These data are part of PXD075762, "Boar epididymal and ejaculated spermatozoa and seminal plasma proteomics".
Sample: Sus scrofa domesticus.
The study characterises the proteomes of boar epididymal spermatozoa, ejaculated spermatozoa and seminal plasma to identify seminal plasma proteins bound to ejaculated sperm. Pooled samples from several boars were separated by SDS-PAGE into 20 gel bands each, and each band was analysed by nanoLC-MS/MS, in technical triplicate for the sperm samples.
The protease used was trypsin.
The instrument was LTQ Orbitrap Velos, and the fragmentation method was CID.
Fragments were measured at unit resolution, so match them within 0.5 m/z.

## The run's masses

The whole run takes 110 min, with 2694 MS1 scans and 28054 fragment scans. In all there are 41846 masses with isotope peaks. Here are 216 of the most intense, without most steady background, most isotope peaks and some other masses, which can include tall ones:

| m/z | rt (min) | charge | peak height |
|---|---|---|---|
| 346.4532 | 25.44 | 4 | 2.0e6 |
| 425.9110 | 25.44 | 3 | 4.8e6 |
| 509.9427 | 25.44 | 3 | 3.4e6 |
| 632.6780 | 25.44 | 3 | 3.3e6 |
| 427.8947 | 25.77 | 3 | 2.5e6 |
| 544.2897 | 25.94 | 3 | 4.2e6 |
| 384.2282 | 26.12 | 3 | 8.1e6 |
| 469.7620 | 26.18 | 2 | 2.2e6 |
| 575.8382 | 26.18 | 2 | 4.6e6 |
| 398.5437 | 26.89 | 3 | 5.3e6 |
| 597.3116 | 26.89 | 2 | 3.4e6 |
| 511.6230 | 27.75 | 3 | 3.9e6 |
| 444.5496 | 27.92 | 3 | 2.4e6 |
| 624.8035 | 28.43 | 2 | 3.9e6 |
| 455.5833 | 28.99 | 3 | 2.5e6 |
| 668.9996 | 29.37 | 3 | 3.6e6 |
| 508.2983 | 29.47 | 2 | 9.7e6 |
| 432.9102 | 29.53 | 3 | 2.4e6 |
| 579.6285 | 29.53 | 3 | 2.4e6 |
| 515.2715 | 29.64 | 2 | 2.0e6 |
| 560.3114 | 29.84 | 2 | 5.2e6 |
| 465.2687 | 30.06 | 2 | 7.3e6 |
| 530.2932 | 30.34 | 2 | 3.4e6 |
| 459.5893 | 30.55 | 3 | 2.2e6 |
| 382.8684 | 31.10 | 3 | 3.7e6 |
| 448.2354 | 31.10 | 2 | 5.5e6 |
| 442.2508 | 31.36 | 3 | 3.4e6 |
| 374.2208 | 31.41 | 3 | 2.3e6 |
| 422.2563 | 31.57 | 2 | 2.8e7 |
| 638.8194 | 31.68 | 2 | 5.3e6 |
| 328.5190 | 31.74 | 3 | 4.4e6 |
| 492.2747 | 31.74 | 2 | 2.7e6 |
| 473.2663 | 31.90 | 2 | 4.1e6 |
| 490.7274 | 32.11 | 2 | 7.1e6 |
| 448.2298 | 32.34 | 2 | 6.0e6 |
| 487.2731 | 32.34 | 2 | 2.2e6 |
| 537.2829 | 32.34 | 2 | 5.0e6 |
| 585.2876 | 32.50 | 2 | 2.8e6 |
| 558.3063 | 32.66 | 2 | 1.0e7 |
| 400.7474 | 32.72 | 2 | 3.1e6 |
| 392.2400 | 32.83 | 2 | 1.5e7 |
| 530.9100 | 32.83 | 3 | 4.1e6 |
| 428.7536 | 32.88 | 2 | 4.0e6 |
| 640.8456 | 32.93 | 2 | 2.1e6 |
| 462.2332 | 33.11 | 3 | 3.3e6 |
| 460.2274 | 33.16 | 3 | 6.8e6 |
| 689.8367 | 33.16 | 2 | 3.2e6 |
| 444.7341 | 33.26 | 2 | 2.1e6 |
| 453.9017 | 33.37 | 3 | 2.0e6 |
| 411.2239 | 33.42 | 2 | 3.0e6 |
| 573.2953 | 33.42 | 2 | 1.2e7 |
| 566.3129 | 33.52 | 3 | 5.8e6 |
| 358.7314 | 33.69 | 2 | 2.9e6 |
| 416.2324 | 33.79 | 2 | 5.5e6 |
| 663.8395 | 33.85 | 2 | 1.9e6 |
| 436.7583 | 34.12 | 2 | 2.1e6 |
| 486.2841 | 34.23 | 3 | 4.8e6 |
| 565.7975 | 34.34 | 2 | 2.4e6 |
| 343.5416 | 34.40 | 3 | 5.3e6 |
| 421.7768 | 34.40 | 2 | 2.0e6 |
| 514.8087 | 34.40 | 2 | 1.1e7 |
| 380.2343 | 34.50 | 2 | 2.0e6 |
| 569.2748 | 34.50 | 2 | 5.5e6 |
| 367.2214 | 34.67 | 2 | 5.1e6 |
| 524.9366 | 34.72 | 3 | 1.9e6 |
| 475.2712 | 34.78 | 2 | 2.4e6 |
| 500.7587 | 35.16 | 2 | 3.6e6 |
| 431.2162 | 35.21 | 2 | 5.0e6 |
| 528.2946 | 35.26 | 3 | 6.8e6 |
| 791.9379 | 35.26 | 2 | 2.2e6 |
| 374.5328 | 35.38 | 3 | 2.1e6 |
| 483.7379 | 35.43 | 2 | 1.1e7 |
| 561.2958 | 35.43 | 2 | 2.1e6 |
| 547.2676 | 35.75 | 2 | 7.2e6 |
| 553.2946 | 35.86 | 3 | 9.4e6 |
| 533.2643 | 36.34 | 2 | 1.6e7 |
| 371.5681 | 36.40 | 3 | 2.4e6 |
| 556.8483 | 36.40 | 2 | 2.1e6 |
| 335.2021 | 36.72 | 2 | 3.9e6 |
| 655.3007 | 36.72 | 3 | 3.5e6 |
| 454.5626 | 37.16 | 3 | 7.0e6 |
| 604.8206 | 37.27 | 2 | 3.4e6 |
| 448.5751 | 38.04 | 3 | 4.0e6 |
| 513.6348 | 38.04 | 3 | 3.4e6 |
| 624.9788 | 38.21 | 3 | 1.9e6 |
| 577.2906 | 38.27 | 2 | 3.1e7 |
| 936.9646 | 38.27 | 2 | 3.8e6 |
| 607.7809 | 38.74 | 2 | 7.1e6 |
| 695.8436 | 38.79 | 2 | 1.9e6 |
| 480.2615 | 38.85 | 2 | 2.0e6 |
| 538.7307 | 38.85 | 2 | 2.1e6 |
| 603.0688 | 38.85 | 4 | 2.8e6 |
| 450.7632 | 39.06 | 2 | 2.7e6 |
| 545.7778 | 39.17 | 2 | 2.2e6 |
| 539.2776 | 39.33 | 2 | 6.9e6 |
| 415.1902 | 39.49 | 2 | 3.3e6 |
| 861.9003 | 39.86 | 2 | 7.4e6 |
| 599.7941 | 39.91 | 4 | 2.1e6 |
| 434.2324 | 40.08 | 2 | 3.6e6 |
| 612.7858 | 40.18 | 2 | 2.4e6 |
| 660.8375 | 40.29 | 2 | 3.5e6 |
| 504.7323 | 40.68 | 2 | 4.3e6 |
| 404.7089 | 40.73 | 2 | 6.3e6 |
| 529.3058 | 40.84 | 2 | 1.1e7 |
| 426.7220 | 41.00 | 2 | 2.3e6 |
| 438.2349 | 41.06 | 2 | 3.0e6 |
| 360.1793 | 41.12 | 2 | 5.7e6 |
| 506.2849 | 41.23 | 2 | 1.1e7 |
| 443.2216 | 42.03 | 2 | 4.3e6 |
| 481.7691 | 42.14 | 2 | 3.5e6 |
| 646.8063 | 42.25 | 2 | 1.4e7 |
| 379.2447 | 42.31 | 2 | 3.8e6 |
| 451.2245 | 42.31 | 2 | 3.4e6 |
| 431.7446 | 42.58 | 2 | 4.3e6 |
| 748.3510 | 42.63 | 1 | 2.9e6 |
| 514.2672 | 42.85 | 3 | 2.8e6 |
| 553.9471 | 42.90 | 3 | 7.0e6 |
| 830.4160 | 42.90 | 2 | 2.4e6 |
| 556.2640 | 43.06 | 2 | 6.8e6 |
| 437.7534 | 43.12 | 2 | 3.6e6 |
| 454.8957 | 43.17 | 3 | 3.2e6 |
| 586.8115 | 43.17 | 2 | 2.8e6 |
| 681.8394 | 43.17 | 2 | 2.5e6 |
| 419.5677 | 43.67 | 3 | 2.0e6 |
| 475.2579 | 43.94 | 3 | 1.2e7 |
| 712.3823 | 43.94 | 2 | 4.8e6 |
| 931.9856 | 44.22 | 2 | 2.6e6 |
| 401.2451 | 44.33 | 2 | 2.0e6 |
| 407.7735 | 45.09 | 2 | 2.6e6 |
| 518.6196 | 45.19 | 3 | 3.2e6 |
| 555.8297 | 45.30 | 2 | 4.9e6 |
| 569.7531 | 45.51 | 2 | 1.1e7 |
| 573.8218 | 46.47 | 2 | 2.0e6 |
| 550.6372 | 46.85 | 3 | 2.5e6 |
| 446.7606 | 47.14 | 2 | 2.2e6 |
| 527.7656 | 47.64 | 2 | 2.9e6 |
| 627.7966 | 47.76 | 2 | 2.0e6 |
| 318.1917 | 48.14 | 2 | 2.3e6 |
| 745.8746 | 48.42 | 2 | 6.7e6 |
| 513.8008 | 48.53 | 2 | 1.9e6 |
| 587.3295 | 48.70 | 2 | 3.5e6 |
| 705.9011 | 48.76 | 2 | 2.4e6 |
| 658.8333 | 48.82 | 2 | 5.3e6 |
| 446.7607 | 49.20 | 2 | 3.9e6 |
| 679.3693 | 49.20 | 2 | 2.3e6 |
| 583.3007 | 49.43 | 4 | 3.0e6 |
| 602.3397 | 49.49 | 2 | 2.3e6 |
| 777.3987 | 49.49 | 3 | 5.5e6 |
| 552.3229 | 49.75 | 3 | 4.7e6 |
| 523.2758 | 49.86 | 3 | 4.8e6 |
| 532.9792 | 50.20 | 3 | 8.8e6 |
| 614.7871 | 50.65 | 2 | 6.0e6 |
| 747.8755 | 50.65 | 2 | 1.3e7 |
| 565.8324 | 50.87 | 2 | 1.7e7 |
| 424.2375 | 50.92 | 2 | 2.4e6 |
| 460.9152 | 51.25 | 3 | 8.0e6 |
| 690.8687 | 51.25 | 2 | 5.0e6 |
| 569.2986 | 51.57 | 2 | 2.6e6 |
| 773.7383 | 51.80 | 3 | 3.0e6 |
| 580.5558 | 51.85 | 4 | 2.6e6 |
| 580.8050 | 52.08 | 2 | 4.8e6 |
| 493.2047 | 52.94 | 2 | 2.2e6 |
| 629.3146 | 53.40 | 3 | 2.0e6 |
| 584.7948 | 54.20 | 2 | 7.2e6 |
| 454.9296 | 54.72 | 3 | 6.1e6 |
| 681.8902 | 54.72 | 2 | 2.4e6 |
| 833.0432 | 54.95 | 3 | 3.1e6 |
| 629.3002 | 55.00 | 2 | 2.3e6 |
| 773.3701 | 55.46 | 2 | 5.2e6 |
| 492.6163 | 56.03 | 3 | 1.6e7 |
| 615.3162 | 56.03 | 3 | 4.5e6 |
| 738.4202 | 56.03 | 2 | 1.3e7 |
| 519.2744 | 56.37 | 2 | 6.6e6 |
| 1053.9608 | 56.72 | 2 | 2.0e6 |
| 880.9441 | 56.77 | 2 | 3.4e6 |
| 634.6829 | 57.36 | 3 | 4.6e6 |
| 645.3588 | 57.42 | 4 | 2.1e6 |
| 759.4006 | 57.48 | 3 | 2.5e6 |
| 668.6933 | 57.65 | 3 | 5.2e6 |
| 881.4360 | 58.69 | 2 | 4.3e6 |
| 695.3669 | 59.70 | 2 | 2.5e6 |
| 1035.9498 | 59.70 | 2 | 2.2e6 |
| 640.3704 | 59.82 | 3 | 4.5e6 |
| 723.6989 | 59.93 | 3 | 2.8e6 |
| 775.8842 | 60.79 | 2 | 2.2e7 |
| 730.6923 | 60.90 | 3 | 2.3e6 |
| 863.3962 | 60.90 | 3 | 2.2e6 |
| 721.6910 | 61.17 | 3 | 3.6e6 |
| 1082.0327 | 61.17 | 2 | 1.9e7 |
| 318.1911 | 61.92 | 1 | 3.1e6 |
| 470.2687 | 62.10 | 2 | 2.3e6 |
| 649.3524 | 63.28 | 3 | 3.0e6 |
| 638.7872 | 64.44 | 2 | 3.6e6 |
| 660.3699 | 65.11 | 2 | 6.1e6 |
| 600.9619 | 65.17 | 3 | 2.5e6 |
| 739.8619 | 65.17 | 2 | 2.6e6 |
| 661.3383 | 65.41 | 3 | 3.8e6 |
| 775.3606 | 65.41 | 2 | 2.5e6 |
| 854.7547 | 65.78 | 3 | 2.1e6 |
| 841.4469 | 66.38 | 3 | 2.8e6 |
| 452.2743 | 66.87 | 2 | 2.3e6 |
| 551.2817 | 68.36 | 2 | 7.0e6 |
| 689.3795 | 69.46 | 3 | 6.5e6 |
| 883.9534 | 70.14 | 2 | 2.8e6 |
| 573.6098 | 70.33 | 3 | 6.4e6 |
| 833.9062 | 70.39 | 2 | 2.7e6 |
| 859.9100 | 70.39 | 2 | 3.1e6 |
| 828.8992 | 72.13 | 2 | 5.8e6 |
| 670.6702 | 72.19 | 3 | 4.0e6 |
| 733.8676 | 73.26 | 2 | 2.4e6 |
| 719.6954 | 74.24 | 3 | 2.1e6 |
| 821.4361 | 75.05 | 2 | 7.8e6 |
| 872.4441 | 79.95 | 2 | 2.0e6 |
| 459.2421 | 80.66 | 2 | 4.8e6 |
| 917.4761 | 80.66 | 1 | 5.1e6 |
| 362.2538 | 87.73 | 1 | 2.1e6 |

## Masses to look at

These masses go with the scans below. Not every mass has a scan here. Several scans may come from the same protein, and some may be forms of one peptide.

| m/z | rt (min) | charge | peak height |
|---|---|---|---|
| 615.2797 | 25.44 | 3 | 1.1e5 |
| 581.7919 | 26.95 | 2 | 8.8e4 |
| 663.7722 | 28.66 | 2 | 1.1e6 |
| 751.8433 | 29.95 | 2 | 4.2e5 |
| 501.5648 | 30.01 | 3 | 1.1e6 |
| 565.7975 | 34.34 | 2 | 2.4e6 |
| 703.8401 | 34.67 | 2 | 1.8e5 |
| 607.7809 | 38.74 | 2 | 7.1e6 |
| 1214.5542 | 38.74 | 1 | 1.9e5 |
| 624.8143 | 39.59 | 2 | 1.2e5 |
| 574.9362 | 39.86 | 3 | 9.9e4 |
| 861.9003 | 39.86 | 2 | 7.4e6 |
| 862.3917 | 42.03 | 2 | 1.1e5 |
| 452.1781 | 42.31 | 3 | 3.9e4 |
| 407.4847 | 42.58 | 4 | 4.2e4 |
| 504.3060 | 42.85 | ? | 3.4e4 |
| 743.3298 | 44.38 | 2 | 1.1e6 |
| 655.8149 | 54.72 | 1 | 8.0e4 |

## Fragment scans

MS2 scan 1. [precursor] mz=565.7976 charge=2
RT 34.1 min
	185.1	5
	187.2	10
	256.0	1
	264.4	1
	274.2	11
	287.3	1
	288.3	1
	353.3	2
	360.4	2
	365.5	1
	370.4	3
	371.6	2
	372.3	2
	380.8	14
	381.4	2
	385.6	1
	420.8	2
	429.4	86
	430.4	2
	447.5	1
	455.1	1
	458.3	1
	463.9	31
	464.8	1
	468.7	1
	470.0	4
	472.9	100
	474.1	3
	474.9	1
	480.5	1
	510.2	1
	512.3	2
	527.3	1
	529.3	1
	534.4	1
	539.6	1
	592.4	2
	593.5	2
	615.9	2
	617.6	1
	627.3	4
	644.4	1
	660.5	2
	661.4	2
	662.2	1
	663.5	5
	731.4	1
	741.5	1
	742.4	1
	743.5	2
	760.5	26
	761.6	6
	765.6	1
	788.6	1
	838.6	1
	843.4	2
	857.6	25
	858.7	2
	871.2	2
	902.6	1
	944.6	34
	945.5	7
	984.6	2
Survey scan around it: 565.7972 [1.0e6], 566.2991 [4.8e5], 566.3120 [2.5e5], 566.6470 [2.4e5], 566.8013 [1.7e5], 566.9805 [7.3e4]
Peaks accounted for:
m/z 187.2: b2
m/z 274.2: b3
m/z 380.8: y7++
m/z 429.4: y8++
m/z 463.9: y9-H2O++
m/z 472.9: y9++
m/z 592.4: y5
m/z 663.5: y6
m/z 760.5: y7
m/z 761.6: y7 M+1
m/z 857.6: y8
m/z 858.7: y8 M+1
m/z 944.6: y9
m/z 945.5: y9 M+1
Candidate: SVSPPASNMLK, probability 99%
Source protein: Cysteine-rich secretory protein 2 (CRISP2, F1RPZ6)

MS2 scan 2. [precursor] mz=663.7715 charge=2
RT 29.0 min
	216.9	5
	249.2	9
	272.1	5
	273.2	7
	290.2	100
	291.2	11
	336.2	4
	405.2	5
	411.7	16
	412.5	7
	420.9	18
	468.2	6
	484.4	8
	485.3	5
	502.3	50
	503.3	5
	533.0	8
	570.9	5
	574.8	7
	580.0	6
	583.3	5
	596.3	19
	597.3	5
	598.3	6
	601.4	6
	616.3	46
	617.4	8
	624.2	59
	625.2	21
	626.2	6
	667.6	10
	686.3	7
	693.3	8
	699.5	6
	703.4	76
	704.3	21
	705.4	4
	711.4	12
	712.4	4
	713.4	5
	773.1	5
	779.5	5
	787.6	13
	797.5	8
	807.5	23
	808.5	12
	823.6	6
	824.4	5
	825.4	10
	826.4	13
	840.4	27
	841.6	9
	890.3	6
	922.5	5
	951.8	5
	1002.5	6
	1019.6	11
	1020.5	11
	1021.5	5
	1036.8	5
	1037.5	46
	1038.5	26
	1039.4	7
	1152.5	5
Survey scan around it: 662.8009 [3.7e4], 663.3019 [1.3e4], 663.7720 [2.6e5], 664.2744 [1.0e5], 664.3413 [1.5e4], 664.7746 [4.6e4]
Peaks accounted for:
m/z 272.1: y2-H2O
m/z 273.2: y2-NH3
m/z 290.2: y2
m/z 405.2: y3
m/z 411.7: y7-H2O++
m/z 420.9: y7++
m/z 502.3: y4
m/z 503.3: y4 M+1
m/z 596.3: a5
m/z 598.3: y5-H2O
m/z 616.3: y5
m/z 617.4: y5 M+1
m/z 624.2: b5
m/z 625.2: b5 M+1
m/z 686.3: y6-NH3
m/z 693.3: b6-H2O
m/z 703.4: y6
m/z 704.3: y6 M+1
m/z 711.4: b6
m/z 712.4: b6 M+1
m/z 797.5: a7
m/z 807.5: b7-H2O
m/z 808.5: b7-H2O M+1
m/z 825.4: b7
m/z 840.4: y7
m/z 841.6: y7 M+1
m/z 922.5: b8
m/z 1019.6: b9-H2O
m/z 1037.5: b9
m/z 1038.5: b9 M+1
m/z 1152.5: b10
Candidate: C[Pyro-carbamidomethyl]TLEHSNPDDR, probability 70%
Source protein: Cysteine-rich secretory protein 2 (CRISP2, F1RPZ6), if the peptide is right

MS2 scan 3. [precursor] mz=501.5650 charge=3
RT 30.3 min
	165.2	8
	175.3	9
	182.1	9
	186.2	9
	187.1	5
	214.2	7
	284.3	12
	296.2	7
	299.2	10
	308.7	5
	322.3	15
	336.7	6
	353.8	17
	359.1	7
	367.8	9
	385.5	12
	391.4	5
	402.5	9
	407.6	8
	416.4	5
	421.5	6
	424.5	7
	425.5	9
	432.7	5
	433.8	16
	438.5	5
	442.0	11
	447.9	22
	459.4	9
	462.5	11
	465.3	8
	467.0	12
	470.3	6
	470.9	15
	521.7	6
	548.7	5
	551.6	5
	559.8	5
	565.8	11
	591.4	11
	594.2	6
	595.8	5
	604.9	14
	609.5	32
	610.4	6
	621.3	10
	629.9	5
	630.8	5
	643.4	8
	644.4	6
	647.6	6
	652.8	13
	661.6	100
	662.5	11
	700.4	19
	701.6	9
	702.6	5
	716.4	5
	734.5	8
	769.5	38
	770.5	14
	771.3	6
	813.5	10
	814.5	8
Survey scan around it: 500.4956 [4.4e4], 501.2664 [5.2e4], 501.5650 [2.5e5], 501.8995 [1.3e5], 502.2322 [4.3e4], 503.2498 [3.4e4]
Peaks accounted for:
m/z 182.1: y1
m/z 367.8: b6++
m/z 385.5: y6++
m/z 442.0: y7++
m/z 447.9: b7++
m/z 591.4: y5-H2O
m/z 604.9: b10++
m/z 609.5: y5
m/z 610.4: y5 M+1
m/z 621.3: b5
m/z 661.6: b11++
m/z 716.4: b6-H2O
m/z 734.5: b6
m/z 769.5: y6
m/z 770.5: y6 M+1
Candidate: C[Carbamidomethyl]KATC[Carbamidomethyl]LC[Carbamidomethyl]EGKIY, probability 99%
Source protein: Cysteine-rich secretory protein 2 (CRISP2, F1RPZ6)

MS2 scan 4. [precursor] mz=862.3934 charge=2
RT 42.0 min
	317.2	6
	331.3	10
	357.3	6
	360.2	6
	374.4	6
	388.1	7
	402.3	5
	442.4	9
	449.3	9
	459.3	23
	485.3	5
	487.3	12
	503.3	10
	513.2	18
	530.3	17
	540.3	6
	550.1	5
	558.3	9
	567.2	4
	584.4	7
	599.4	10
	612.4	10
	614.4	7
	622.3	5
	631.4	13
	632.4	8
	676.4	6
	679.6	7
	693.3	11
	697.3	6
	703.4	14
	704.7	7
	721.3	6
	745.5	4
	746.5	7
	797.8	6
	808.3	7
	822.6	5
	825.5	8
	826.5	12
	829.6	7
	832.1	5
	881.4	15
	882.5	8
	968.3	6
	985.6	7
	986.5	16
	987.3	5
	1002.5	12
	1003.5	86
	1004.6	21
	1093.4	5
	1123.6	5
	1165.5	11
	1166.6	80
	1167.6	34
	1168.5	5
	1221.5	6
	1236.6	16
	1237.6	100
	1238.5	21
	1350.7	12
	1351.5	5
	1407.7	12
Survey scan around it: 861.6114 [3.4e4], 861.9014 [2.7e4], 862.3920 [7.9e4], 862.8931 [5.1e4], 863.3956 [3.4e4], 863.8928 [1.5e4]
Peaks accounted for:
m/z 317.2: b3
m/z 357.3: y3-NH3
m/z 374.4: y3
m/z 459.3: a5
m/z 485.3: y4-H2O
m/z 487.3: b5
m/z 503.3: y4
m/z 530.3: a6
m/z 540.3: b6-H2O
m/z 558.3: b6
m/z 614.4: y5-H2O
m/z 703.4: b7-H2O
m/z 721.3: b7
m/z 746.5: y6
m/z 825.5: y7-H2O
m/z 826.5: y7-NH3
m/z 881.4: b8
m/z 882.5: b8 M+1
m/z 986.5: y8-NH3
m/z 987.3: y8-NH3 M+1
m/z 1003.5: y8
m/z 1004.6: y8 M+1
m/z 1166.6: y9
m/z 1167.6: y9 M+1
m/z 1221.5: b11
m/z 1237.6: y10
m/z 1238.5: y10 M+1
m/z 1350.7: y11
m/z 1351.5: y11 M+1
m/z 1407.7: y12
Candidate: VGC[Carbamidomethyl]GIAYC[Carbamidomethyl]PNEENLK, probability 99%
Source protein: Cysteine-rich secretory protein 2 (CRISP2, F1RPZ6) (or a close relative)

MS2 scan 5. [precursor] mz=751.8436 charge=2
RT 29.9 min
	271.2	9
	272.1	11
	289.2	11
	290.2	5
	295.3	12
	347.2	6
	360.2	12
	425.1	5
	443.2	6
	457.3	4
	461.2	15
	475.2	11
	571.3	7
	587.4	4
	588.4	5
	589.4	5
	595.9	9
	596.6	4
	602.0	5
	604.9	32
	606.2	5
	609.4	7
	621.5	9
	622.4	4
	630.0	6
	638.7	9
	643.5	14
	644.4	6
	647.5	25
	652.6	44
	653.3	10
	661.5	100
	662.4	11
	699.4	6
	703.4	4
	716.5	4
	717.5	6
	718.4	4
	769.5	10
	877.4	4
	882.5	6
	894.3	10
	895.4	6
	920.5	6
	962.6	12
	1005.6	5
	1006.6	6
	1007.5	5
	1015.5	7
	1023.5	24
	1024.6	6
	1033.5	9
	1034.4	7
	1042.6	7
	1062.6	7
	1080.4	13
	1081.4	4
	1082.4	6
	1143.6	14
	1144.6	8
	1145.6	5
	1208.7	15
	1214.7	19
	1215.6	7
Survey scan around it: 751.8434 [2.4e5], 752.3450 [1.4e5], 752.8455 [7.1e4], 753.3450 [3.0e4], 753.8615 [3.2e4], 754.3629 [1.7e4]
The same neutral mass as scan 3, at another charge and at about the same time. The peaks in common include scan 3's b5, b10++, b11++, y5 and y6.
Peaks accounted for:
m/z 271.2: b2-H2O
m/z 272.1: b2-NH3
m/z 289.2: b2
m/z 295.3: y2
m/z 360.2: b3
m/z 443.2: b4-H2O
m/z 461.2: b4
m/z 604.9: b10++
m/z 609.4: y5
m/z 621.5: b5
m/z 622.4: b5 M+1
m/z 652.6: b11-H2O++
m/z 661.5: b11++
m/z 716.5: b6-H2O
m/z 769.5: y6
m/z 877.4: b7-NH3
m/z 882.5: y7
m/z 894.3: b7
m/z 895.4: b7 M+1
m/z 1005.6: b8-H2O
m/z 1006.6: b8-NH3
m/z 1007.5: b8-NH3 M+1
m/z 1023.5: b8
m/z 1042.6: y8
m/z 1062.6: b9-H2O
m/z 1080.4: b9
m/z 1081.4: b9 M+1
m/z 1143.6: y9
m/z 1144.6: y9 M+1
m/z 1208.7: b10
m/z 1214.7: y10
m/z 1215.6: y10 M+1
Candidate: C[Carbamidomethyl]KATC[Carbamidomethyl]LC[Carbamidomethyl]EGKIY, probability 99%
Source protein: Cysteine-rich secretory protein 2 (CRISP2, F1RPZ6)

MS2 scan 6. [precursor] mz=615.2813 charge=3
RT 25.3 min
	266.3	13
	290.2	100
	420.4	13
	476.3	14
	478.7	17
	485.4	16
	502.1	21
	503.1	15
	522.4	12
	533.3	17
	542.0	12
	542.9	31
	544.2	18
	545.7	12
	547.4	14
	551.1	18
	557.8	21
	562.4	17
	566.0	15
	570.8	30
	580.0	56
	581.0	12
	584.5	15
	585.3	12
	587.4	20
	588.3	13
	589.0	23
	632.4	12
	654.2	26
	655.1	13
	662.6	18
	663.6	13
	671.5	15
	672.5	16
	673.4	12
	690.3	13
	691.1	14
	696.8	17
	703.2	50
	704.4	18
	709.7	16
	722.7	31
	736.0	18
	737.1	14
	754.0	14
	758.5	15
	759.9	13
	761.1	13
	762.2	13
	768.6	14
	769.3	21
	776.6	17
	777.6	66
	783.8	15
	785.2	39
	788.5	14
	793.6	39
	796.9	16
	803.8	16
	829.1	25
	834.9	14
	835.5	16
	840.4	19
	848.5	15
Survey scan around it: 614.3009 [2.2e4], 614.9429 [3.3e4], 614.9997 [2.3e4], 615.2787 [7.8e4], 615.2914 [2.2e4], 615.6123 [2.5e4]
Peaks accounted for:
m/z 290.2: y2
m/z 502.1: y4 or b8++
m/z 542.0: y9++
m/z 570.8: b9++
m/z 671.5: b11++
m/z 672.5: y11++
m/z 703.2: y6
m/z 704.4: y6 M+1
m/z 777.6: b13++
m/z 793.6: y13++
m/z 829.1: y14++
m/z 834.9: b14++
m/z 840.4: y7
Candidate: WANKC[Carbamidomethyl]TLEHSNPDDR at M+1, probability 99%
Source protein: Cysteine-rich secretory protein 2 (CRISP2, F1RPZ6)

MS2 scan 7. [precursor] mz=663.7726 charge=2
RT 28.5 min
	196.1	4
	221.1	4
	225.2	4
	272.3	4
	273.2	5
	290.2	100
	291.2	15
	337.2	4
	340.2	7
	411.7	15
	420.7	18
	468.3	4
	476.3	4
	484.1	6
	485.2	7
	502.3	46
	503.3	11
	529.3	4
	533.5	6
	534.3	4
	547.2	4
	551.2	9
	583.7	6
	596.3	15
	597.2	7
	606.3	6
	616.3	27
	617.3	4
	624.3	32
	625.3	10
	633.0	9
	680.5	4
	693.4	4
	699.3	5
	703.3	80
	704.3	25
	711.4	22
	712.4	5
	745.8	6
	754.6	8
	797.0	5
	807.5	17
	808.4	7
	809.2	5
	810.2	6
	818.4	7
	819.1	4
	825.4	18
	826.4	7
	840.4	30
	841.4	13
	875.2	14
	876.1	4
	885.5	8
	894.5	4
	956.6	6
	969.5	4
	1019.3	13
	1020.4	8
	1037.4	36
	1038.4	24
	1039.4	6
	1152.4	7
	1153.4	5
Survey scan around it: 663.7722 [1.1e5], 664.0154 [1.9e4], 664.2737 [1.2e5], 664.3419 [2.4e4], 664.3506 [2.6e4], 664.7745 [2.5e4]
Peaks accounted for:
m/z 272.3: y2-H2O
m/z 273.2: y2-NH3
m/z 290.2: y2
m/z 340.2: b3-H2O
m/z 411.7: y7-H2O++
m/z 420.7: y7++
m/z 502.3: y4
m/z 503.3: y4 M+1
m/z 596.3: a5
m/z 606.3: b5-H2O
m/z 616.3: y5
m/z 617.3: y5 M+1
m/z 624.3: b5
m/z 625.3: b5 M+1
m/z 693.4: b6-H2O
m/z 703.3: y6
m/z 704.3: y6 M+1
m/z 711.4: b6
m/z 712.4: b6 M+1
m/z 807.5: b7-H2O
m/z 825.4: b7
m/z 826.4: b7 M+1
m/z 840.4: y7
m/z 841.4: y7 M+1
m/z 969.5: y8
m/z 1037.4: b9
m/z 1038.4: b9 M+1
m/z 1152.4: b10
m/z 1153.4: b10 M+1
Candidate: C[Pyro-carbamidomethyl]TLEHSNPDDR, probability 70%
Source protein: Cysteine-rich secretory protein 2 (CRISP2, F1RPZ6), if the peptide is right

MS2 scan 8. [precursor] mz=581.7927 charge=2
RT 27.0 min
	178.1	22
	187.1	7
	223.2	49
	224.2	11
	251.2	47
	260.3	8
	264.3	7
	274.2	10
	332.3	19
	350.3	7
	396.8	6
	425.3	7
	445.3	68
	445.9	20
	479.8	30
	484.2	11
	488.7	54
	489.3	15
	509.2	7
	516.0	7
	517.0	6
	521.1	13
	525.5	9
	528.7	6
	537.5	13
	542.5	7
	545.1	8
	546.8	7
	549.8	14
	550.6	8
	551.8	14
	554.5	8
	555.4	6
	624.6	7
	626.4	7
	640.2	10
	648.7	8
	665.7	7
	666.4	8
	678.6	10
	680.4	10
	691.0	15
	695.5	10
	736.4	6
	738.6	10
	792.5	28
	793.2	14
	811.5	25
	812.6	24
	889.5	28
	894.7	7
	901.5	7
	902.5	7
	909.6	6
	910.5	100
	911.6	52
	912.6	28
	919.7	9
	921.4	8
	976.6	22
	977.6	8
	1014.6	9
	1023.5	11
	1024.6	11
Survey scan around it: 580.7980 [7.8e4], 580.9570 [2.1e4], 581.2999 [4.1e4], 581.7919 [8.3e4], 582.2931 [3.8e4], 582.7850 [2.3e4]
Compared with scan 1, the neutral mass is about 31.99 Da heavier. Recurring here: that scan's b2 and b3. Shifted by that mass, divided by the ion's charge: scan 1's y6 to 695.5, y7 to 792.5, y7++ to 396.8, y8 to 889.5, y8++ to 445.3.
Peaks accounted for:
m/z 187.1: b2
m/z 260.3: y2
m/z 274.2: b3
m/z 396.8: y7++
m/z 445.3: y8++
m/z 488.7: y9++
m/z 537.5: y4
m/z 626.4: b7
m/z 695.5: y6
m/z 792.5: y7
m/z 889.5: y8
m/z 976.6: y9
m/z 977.6: y9 M+1
Candidate: SVSPPASNM[Dioxidation]LK, probability 90%
Source protein: Cysteine-rich secretory protein 2 (CRISP2, F1RPZ6)

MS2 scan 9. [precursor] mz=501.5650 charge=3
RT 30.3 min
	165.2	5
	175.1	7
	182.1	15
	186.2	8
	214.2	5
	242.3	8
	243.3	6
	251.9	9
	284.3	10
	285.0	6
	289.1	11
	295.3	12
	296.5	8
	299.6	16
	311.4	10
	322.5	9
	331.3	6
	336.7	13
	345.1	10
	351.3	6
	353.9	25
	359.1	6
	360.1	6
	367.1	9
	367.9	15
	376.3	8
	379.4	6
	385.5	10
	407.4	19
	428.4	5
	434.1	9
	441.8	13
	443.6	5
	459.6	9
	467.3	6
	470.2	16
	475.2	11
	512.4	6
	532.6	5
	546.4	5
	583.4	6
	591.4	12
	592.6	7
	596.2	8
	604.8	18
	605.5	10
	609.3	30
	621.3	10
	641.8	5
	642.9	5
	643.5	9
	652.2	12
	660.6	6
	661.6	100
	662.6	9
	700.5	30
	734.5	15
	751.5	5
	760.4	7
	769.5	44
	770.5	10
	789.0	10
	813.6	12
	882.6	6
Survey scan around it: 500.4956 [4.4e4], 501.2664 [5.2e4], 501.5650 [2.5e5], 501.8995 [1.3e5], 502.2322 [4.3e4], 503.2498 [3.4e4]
The same precursor as scan 3 and at about the same time. Shared peaks include that scan's b6++, b10++, b11++, y1, y5, y6, y6++ and y7++.
Peaks accounted for:
m/z 182.1: y1
m/z 289.1: b2
m/z 295.3: y2
m/z 311.4: b5++
m/z 367.9: b6++
m/z 385.5: y6++
m/z 441.8: y7++
m/z 512.4: b8++
m/z 591.4: y5-H2O
m/z 604.8: b10++
m/z 609.3: y5
m/z 621.3: b5
m/z 661.6: b11++
m/z 734.5: b6
m/z 769.5: y6
m/z 770.5: y6 M+1
m/z 882.6: y7
Candidate: C[Carbamidomethyl]KATC[Carbamidomethyl]LC[Carbamidomethyl]EGKIY, probability 99%
Source protein: Cysteine-rich secretory protein 2 (CRISP2, F1RPZ6)

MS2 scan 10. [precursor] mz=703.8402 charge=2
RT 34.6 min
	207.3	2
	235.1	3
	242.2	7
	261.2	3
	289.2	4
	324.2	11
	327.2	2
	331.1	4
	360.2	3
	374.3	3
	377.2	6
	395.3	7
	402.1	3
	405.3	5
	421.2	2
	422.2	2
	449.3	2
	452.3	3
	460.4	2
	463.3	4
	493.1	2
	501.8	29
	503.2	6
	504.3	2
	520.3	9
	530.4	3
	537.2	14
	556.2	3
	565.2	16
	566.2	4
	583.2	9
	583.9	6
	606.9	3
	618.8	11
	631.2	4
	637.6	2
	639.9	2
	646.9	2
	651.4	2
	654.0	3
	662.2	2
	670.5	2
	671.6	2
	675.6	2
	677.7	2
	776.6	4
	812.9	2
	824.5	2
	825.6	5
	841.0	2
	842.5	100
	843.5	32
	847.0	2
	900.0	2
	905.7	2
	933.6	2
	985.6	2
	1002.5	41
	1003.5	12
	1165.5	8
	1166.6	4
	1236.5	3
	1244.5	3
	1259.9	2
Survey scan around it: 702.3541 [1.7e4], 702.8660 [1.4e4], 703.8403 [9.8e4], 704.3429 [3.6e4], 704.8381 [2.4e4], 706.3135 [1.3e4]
Peaks accounted for:
m/z 374.3: y3
m/z 377.2: a4
m/z 405.3: b4
m/z 501.8: y8++
m/z 503.2: y4
m/z 504.3: y4 M+1
m/z 537.2: a5
m/z 565.2: b5
m/z 566.2: b5 M+1
m/z 583.2: y9++
m/z 618.8: y10++
m/z 631.2: y5
m/z 662.2: b6
m/z 776.6: b7
m/z 824.5: y7-H2O
m/z 825.6: y7-NH3
m/z 842.5: y7
m/z 843.5: y7 M+1
m/z 985.6: y8-NH3
m/z 1002.5: y8
m/z 1003.5: y8 M+1
m/z 1165.5: y9
m/z 1166.6: y9 M+1
m/z 1236.5: y10
Candidate: GIAYC[Carbamidomethyl]PNQENLK, probability 99%
Source protein: Cysteine-rich secretory protein 2 (CRISP2, F1RPZ6)

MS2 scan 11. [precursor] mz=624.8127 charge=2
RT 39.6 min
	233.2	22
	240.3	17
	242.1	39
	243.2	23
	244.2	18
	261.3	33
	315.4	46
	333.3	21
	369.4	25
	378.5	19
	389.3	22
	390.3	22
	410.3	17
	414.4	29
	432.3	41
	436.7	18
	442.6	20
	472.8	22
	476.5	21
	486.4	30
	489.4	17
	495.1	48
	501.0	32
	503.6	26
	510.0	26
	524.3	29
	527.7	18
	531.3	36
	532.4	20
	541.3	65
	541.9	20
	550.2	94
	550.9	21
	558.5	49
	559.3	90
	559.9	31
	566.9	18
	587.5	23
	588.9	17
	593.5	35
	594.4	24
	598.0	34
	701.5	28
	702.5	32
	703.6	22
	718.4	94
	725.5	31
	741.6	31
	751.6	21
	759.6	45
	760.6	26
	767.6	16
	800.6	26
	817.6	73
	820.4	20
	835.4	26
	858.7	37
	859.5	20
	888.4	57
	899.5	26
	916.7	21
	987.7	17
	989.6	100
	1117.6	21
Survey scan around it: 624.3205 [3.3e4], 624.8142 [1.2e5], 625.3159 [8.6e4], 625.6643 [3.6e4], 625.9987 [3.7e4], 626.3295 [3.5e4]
Peaks accounted for:
m/z 333.3: b4
m/z 414.4: b5-H2O
m/z 432.3: b5
m/z 524.3: y4
m/z 531.3: b6
m/z 718.4: y6
m/z 725.5: b8
m/z 817.6: y7
m/z 888.4: b9
m/z 899.5: y8-NH3
m/z 916.7: y8
m/z 987.7: y9
m/z 989.6: b10
m/z 1117.6: b11
Candidate: SSSAVVGHYTQL, probability 99%
Source protein: Cysteine-rich secretory protein 2 (CRISP2, F1RPZ6)

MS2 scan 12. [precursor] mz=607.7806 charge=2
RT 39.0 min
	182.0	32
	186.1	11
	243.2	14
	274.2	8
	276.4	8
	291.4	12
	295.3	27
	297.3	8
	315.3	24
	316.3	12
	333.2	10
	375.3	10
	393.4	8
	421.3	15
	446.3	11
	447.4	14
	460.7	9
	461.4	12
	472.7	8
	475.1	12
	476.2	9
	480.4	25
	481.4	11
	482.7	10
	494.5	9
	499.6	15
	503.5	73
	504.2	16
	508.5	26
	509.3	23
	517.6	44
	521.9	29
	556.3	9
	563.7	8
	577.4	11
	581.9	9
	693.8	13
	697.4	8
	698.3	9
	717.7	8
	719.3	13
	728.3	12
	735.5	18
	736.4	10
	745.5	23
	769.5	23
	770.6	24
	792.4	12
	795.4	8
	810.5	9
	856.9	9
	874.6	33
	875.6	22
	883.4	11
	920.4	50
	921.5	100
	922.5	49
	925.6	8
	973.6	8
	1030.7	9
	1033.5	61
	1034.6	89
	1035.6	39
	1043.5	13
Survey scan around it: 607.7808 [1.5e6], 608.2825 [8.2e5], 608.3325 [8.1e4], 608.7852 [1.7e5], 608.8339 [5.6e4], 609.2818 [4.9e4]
Against scan 5, the neutral mass is about 288.13 Da lighter. The peaks in common include scan 5's y2 and y6. Moved by the same mass, divided by the ion's charge: that scan's b5 to 333.2 (b3 here), b9 to 792.4 (b7 here), b10 to 920.4 (b8 here), b11++ to 517.6 (b9++ here).
Peaks accounted for:
m/z 182.0: y1
m/z 295.3: y2
m/z 315.3: b3-H2O
m/z 333.2: b3
m/z 446.3: b4
m/z 480.4: y4
m/z 517.6: b9++
m/z 521.9: y8++
m/z 769.5: y6
m/z 792.4: b7
m/z 920.4: b8
m/z 1033.5: b9
Candidate: ATC[Carbamidomethyl]LC[Carbamidomethyl]EGKIY, probability 99%
Source protein: Cysteine-rich secretory protein 2 (CRISP2, F1RPZ6)

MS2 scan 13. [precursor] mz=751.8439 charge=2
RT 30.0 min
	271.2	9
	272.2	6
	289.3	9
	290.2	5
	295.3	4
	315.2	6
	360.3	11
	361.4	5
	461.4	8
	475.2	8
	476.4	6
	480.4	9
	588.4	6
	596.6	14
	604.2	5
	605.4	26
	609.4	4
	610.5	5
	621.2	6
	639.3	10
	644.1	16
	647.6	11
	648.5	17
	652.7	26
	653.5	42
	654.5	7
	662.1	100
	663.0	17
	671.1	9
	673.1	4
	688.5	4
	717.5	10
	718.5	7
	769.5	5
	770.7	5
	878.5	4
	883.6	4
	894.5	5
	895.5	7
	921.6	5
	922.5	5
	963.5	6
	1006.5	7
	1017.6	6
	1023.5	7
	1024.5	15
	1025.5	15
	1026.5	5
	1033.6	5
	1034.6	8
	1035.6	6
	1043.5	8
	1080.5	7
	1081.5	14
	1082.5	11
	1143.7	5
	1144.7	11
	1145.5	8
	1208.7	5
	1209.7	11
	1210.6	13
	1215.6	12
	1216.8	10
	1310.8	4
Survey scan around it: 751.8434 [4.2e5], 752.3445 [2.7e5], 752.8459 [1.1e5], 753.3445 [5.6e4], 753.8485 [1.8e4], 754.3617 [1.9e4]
The same neutral mass as scan 3, at another charge and at about the same time. Shared peaks include scan 3's b5, y5 and y6.
Peaks accounted for:
m/z 271.2: b2-H2O
m/z 289.3: b2
m/z 295.3: y2
m/z 360.3: b3
m/z 461.4: b4
m/z 480.4: y4
m/z 604.2: b5-NH3
m/z 609.4: y5
m/z 621.2: b5
m/z 717.5: b6-NH3
m/z 769.5: y6
m/z 894.5: b7
m/z 1006.5: b8-NH3
m/z 1023.5: b8
m/z 1024.5: y8-H2O
m/z 1025.5: y8-NH3
m/z 1026.5: y8-NH3 M+1
m/z 1080.5: b9
m/z 1143.7: y9
m/z 1208.7: b10
Candidate: C[Carbamidomethyl]KATC[Carbamidomethyl]LC[Carbamidomethyl]EGKIY, probability 99%
Source protein: Cysteine-rich secretory protein 2 (CRISP2, F1RPZ6)

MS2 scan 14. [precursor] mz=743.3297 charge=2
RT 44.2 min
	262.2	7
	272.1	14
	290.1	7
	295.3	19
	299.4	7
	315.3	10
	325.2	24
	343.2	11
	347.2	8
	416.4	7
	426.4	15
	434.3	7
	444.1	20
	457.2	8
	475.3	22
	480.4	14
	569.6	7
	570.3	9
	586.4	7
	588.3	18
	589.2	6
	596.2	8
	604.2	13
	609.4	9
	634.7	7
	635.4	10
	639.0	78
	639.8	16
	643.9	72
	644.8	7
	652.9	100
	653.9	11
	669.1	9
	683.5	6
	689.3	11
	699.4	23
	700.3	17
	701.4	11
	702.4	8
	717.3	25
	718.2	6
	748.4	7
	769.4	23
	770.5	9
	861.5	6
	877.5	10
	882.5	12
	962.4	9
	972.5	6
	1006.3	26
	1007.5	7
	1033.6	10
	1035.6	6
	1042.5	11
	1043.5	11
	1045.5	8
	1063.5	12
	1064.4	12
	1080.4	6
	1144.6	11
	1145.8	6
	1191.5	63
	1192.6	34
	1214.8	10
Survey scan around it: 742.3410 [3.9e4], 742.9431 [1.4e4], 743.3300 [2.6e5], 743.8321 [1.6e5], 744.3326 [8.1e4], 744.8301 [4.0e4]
Against scan 5, this peptide measures about 17.03 Da lighter. Recurring here: scan 5's y2, y5, y6, y7 and y8. Moved by the same mass: that scan's b2 to 272.1, b3 to 343.2, b4 to 444.1, b5 to 604.2, b8 to 1006.3.
Peaks accounted for:
m/z 272.1: b2
m/z 295.3: y2
m/z 315.3: a3
m/z 325.2: b3-H2O
m/z 343.2: b3
m/z 444.1: b4
m/z 480.4: y4
m/z 586.4: b5-H2O
m/z 596.2: b10++
m/z 604.2: b5
m/z 609.4: y5
m/z 643.9: b11-H2O++
m/z 652.9: b11++
m/z 699.4: b6-H2O
m/z 717.3: b6
m/z 718.2: b6 M+1
m/z 769.4: y6
m/z 770.5: y6 M+1
m/z 882.5: y7
m/z 1006.3: b8
m/z 1007.5: b8 M+1
m/z 1042.5: y8
m/z 1045.5: b9-H2O
m/z 1063.5: b9
m/z 1191.5: b10
m/z 1192.6: b10 M+1
Candidate: C[Pyro-carbamidomethyl]KATC[Carbamidomethyl]LC[Carbamidomethyl]EGKIY, probability 75%
Source protein: Cysteine-rich secretory protein 2 (CRISP2, F1RPZ6), if the peptide is right

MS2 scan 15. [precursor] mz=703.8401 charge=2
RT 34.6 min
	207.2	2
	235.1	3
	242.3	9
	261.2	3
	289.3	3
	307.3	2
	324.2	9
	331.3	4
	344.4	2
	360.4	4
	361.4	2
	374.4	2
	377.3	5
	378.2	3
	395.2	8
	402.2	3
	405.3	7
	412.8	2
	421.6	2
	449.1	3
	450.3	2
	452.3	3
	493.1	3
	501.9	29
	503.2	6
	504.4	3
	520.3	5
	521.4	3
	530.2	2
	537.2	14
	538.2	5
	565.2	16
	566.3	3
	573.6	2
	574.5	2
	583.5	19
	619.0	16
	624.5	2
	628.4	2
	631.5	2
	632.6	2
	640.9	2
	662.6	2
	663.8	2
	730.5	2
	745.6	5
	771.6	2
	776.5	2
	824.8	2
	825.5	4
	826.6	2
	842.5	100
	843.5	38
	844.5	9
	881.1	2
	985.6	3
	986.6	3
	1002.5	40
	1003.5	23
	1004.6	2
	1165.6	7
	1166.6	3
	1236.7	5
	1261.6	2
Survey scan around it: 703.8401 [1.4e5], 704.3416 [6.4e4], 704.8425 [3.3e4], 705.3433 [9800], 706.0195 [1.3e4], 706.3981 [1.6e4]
The same precursor as scan 10 and at about the same time. Recurring here: that scan's y5, y7, y8, y8++, y9, y9++, y10 and y10++.
Peaks accounted for:
m/z 242.3: b3
m/z 374.4: y3
m/z 377.3: a4
m/z 405.3: b4
m/z 501.9: y8++
m/z 503.2: y4
m/z 504.4: y4 M+1
m/z 565.2: b5
m/z 566.3: b5 M+1
m/z 583.5: y9++
m/z 619.0: y10++
m/z 631.5: y5
m/z 776.5: b7
m/z 825.5: y7-NH3
m/z 826.6: y7-NH3 M+1
m/z 842.5: y7
m/z 843.5: y7 M+1
m/z 985.6: y8-NH3
m/z 1002.5: y8
m/z 1003.5: y8 M+1
m/z 1165.6: y9
m/z 1166.6: y9 M+1
m/z 1236.7: y10
Candidate: GIAYC[Carbamidomethyl]PNQENLK, probability 99%
Source protein: Cysteine-rich secretory protein 2 (CRISP2, F1RPZ6)

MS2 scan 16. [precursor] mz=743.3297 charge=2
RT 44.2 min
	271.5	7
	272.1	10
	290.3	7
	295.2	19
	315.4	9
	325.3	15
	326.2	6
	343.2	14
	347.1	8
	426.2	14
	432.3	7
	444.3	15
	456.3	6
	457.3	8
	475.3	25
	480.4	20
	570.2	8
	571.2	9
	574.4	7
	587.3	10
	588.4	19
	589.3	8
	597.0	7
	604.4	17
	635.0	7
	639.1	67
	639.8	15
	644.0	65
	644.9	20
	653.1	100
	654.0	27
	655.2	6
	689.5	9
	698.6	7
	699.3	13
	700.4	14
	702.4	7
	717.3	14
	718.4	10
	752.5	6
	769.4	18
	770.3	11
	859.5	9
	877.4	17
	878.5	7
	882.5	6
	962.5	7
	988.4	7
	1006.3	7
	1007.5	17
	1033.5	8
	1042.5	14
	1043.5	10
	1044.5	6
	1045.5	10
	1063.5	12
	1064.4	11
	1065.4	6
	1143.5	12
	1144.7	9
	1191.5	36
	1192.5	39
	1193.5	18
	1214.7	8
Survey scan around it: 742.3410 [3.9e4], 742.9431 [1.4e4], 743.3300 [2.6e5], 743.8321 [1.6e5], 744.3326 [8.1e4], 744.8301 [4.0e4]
Compared with scan 5, the neutral mass is about 17.03 Da lighter. Recurring here: scan 5's y2, y6, y7, y8, y9 and y10. Moved by the same mass: scan 5's b2 to 272.1, b3 to 343.2, b4 to 444.3, b5 to 604.4, b7 to 877.4.
Peaks accounted for:
m/z 272.1: b2
m/z 295.2: y2
m/z 325.3: b3-H2O
m/z 343.2: b3
m/z 426.2: b4-H2O
m/z 444.3: b4
m/z 480.4: y4
m/z 587.3: b5-NH3
m/z 604.4: b5
m/z 644.0: b11-H2O++
m/z 653.1: b11++
m/z 699.3: b6-H2O
m/z 700.4: b6-NH3
m/z 717.3: b6
m/z 752.5: y6-NH3
m/z 769.4: y6
m/z 770.3: y6 M+1
m/z 859.5: b7-H2O
m/z 877.4: b7
m/z 878.5: b7 M+1
m/z 882.5: y7
m/z 988.4: b8-H2O
m/z 1006.3: b8
m/z 1042.5: y8
m/z 1043.5: y8 M+1
m/z 1045.5: b9-H2O
m/z 1063.5: b9
m/z 1143.5: y9
m/z 1144.7: y9 M+1
m/z 1191.5: b10
m/z 1214.7: y10
Candidate: C[Pyro-carbamidomethyl]KATC[Carbamidomethyl]LC[Carbamidomethyl]EGKIY, probability 75%
Source protein: Cysteine-rich secretory protein 2 (CRISP2, F1RPZ6), if the peptide is right

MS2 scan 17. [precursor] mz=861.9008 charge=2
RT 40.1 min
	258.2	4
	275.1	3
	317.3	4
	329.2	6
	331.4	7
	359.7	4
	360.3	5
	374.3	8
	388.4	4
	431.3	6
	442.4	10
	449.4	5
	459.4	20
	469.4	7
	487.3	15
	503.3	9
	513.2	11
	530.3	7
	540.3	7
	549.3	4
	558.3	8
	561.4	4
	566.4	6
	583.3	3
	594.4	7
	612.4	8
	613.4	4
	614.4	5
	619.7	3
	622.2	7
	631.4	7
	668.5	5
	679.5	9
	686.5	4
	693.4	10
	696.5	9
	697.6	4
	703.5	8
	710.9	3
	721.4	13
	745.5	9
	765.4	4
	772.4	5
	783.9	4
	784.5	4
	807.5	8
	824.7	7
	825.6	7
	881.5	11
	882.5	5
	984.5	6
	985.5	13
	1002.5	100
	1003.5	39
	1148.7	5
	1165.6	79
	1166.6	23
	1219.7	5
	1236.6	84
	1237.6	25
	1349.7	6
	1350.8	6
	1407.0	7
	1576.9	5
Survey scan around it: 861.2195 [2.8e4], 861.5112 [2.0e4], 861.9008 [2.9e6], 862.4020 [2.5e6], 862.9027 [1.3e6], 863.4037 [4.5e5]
Compared with scan 10, this peptide measures about 316.12 Da heavier. The peaks in common include scan 10's y3, y4, y5, y8, y9, y9++ and y10. Moved by the same mass: that scan's b4 to 721.4 (b7 here), b5 to 881.5 (b8 here).
Peaks accounted for:
m/z 317.3: b3
m/z 374.3: y3
m/z 459.4: a5
m/z 469.4: b5-H2O
m/z 487.3: b5
m/z 503.3: y4
m/z 530.3: a6
m/z 540.3: b6-H2O
m/z 558.3: b6
m/z 583.3: y9++
m/z 614.4: y5-NH3
m/z 631.4: y5
m/z 693.4: a7
m/z 703.5: b7-H2O
m/z 721.4: b7
m/z 745.5: y6
m/z 783.9: y13++
m/z 881.5: b8
m/z 882.5: b8 M+1
m/z 984.5: y8-H2O
m/z 985.5: y8-NH3
m/z 1002.5: y8
m/z 1003.5: y8 M+1
m/z 1148.7: y9-NH3
m/z 1165.6: y9
m/z 1166.6: y9 M+1
m/z 1236.6: y10
m/z 1237.6: y10 M+1
Candidate: VGC[Carbamidomethyl]GIAYC[Carbamidomethyl]PNQENLK, probability 99%
Source protein: Cysteine-rich secretory protein 2 (CRISP2, F1RPZ6)

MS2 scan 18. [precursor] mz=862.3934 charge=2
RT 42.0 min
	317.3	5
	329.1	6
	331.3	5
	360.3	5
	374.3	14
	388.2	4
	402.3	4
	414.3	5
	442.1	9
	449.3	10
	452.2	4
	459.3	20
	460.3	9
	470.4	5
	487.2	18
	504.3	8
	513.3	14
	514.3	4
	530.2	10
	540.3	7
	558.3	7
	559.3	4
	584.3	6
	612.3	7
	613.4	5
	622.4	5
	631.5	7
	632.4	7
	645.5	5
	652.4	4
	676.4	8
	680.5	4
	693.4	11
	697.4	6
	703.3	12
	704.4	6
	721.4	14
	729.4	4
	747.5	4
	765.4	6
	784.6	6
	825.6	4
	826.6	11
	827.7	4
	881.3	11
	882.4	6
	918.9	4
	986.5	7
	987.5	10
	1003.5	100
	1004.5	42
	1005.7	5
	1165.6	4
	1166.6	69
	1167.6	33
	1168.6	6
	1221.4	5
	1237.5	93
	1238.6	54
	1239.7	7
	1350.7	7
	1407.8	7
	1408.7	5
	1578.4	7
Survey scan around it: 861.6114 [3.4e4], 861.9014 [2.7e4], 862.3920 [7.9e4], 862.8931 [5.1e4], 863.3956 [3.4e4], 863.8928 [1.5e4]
Same precursor as scan 4 and at about the same time. Shared peaks include that scan's b7, b8, b11, y3, y8, y9, y10 and y12.
Peaks accounted for:
m/z 317.3: b3
m/z 374.3: y3
m/z 459.3: a5
m/z 487.2: b5
m/z 530.2: a6
m/z 540.3: b6-H2O
m/z 558.3: b6
m/z 632.4: y5
m/z 693.4: a7
m/z 703.3: b7-H2O
m/z 721.4: b7
m/z 729.4: y6-NH3
m/z 784.6: y13++
m/z 825.6: y7-H2O
m/z 881.3: b8
m/z 882.4: b8 M+1
m/z 986.5: y8-NH3
m/z 1003.5: y8
m/z 1004.5: y8 M+1
m/z 1166.6: y9
m/z 1167.6: y9 M+1
m/z 1221.4: b11
m/z 1237.5: y10
m/z 1238.6: y10 M+1
m/z 1407.8: y12
m/z 1408.7: y12 M+1
Candidate: VGC[Carbamidomethyl]GIAYC[Carbamidomethyl]PNEENLK, probability 99%
Source protein: Cysteine-rich secretory protein 2 (CRISP2, F1RPZ6) (or a close relative)

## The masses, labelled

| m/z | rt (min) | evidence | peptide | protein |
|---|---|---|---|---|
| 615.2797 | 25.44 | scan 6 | WANKC[Carbamidomethyl]TLEHSNPDDR at M+1 | CRISP2 |
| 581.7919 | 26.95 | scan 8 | SVSPPASNM[Dioxidation]LK | CRISP2 |
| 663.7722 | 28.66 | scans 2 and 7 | C[Pyro-carbamidomethyl]TLEHSNPDDR (uncertain) | CRISP2, if the peptide is right |
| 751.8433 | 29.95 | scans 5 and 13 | C[Carbamidomethyl]KATC[Carbamidomethyl]LC[Carbamidomethyl]EGKIY | CRISP2 |
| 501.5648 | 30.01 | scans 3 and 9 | C[Carbamidomethyl]KATC[Carbamidomethyl]LC[Carbamidomethyl]EGKIY | CRISP2 |
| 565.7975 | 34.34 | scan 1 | SVSPPASNMLK | CRISP2 |
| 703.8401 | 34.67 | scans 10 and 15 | GIAYC[Carbamidomethyl]PNQENLK | CRISP2 |
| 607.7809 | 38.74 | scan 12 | ATC[Carbamidomethyl]LC[Carbamidomethyl]EGKIY | CRISP2 |
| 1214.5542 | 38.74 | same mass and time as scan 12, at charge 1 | ATC[Carbamidomethyl]LC[Carbamidomethyl]EGKIY | CRISP2 |
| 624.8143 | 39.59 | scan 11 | SSSAVVGHYTQL | CRISP2 |
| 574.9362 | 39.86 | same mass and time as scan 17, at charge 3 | VGC[Carbamidomethyl]GIAYC[Carbamidomethyl]PNQENLK | CRISP2 |
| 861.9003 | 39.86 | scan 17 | VGC[Carbamidomethyl]GIAYC[Carbamidomethyl]PNQENLK | CRISP2 |
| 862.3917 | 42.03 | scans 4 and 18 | VGC[Carbamidomethyl]GIAYC[Carbamidomethyl]PNEENLK | CRISP2 (or a close relative) |
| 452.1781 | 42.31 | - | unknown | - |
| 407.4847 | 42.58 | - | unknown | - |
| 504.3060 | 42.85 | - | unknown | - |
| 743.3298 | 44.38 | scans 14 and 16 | C[Pyro-carbamidomethyl]KATC[Carbamidomethyl]LC[Carbamidomethyl]EGKIY (uncertain) | CRISP2, if the peptide is right |
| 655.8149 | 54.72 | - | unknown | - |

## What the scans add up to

- Scans 1, 3, 4, 5, 6, 8, 9, 10, 11, 12, 13, 15, 17 and 18: 8 peptides of Cysteine-rich secretory protein 2 (CRISP2, F1RPZ6). These scans cover residues 51-61, 75-89, 130-141, 149-163 and 233-244 of its 244 residues. 1 of the peptides could also come from a close relative. Scans 2, 7, 14 and 16 may belong here too.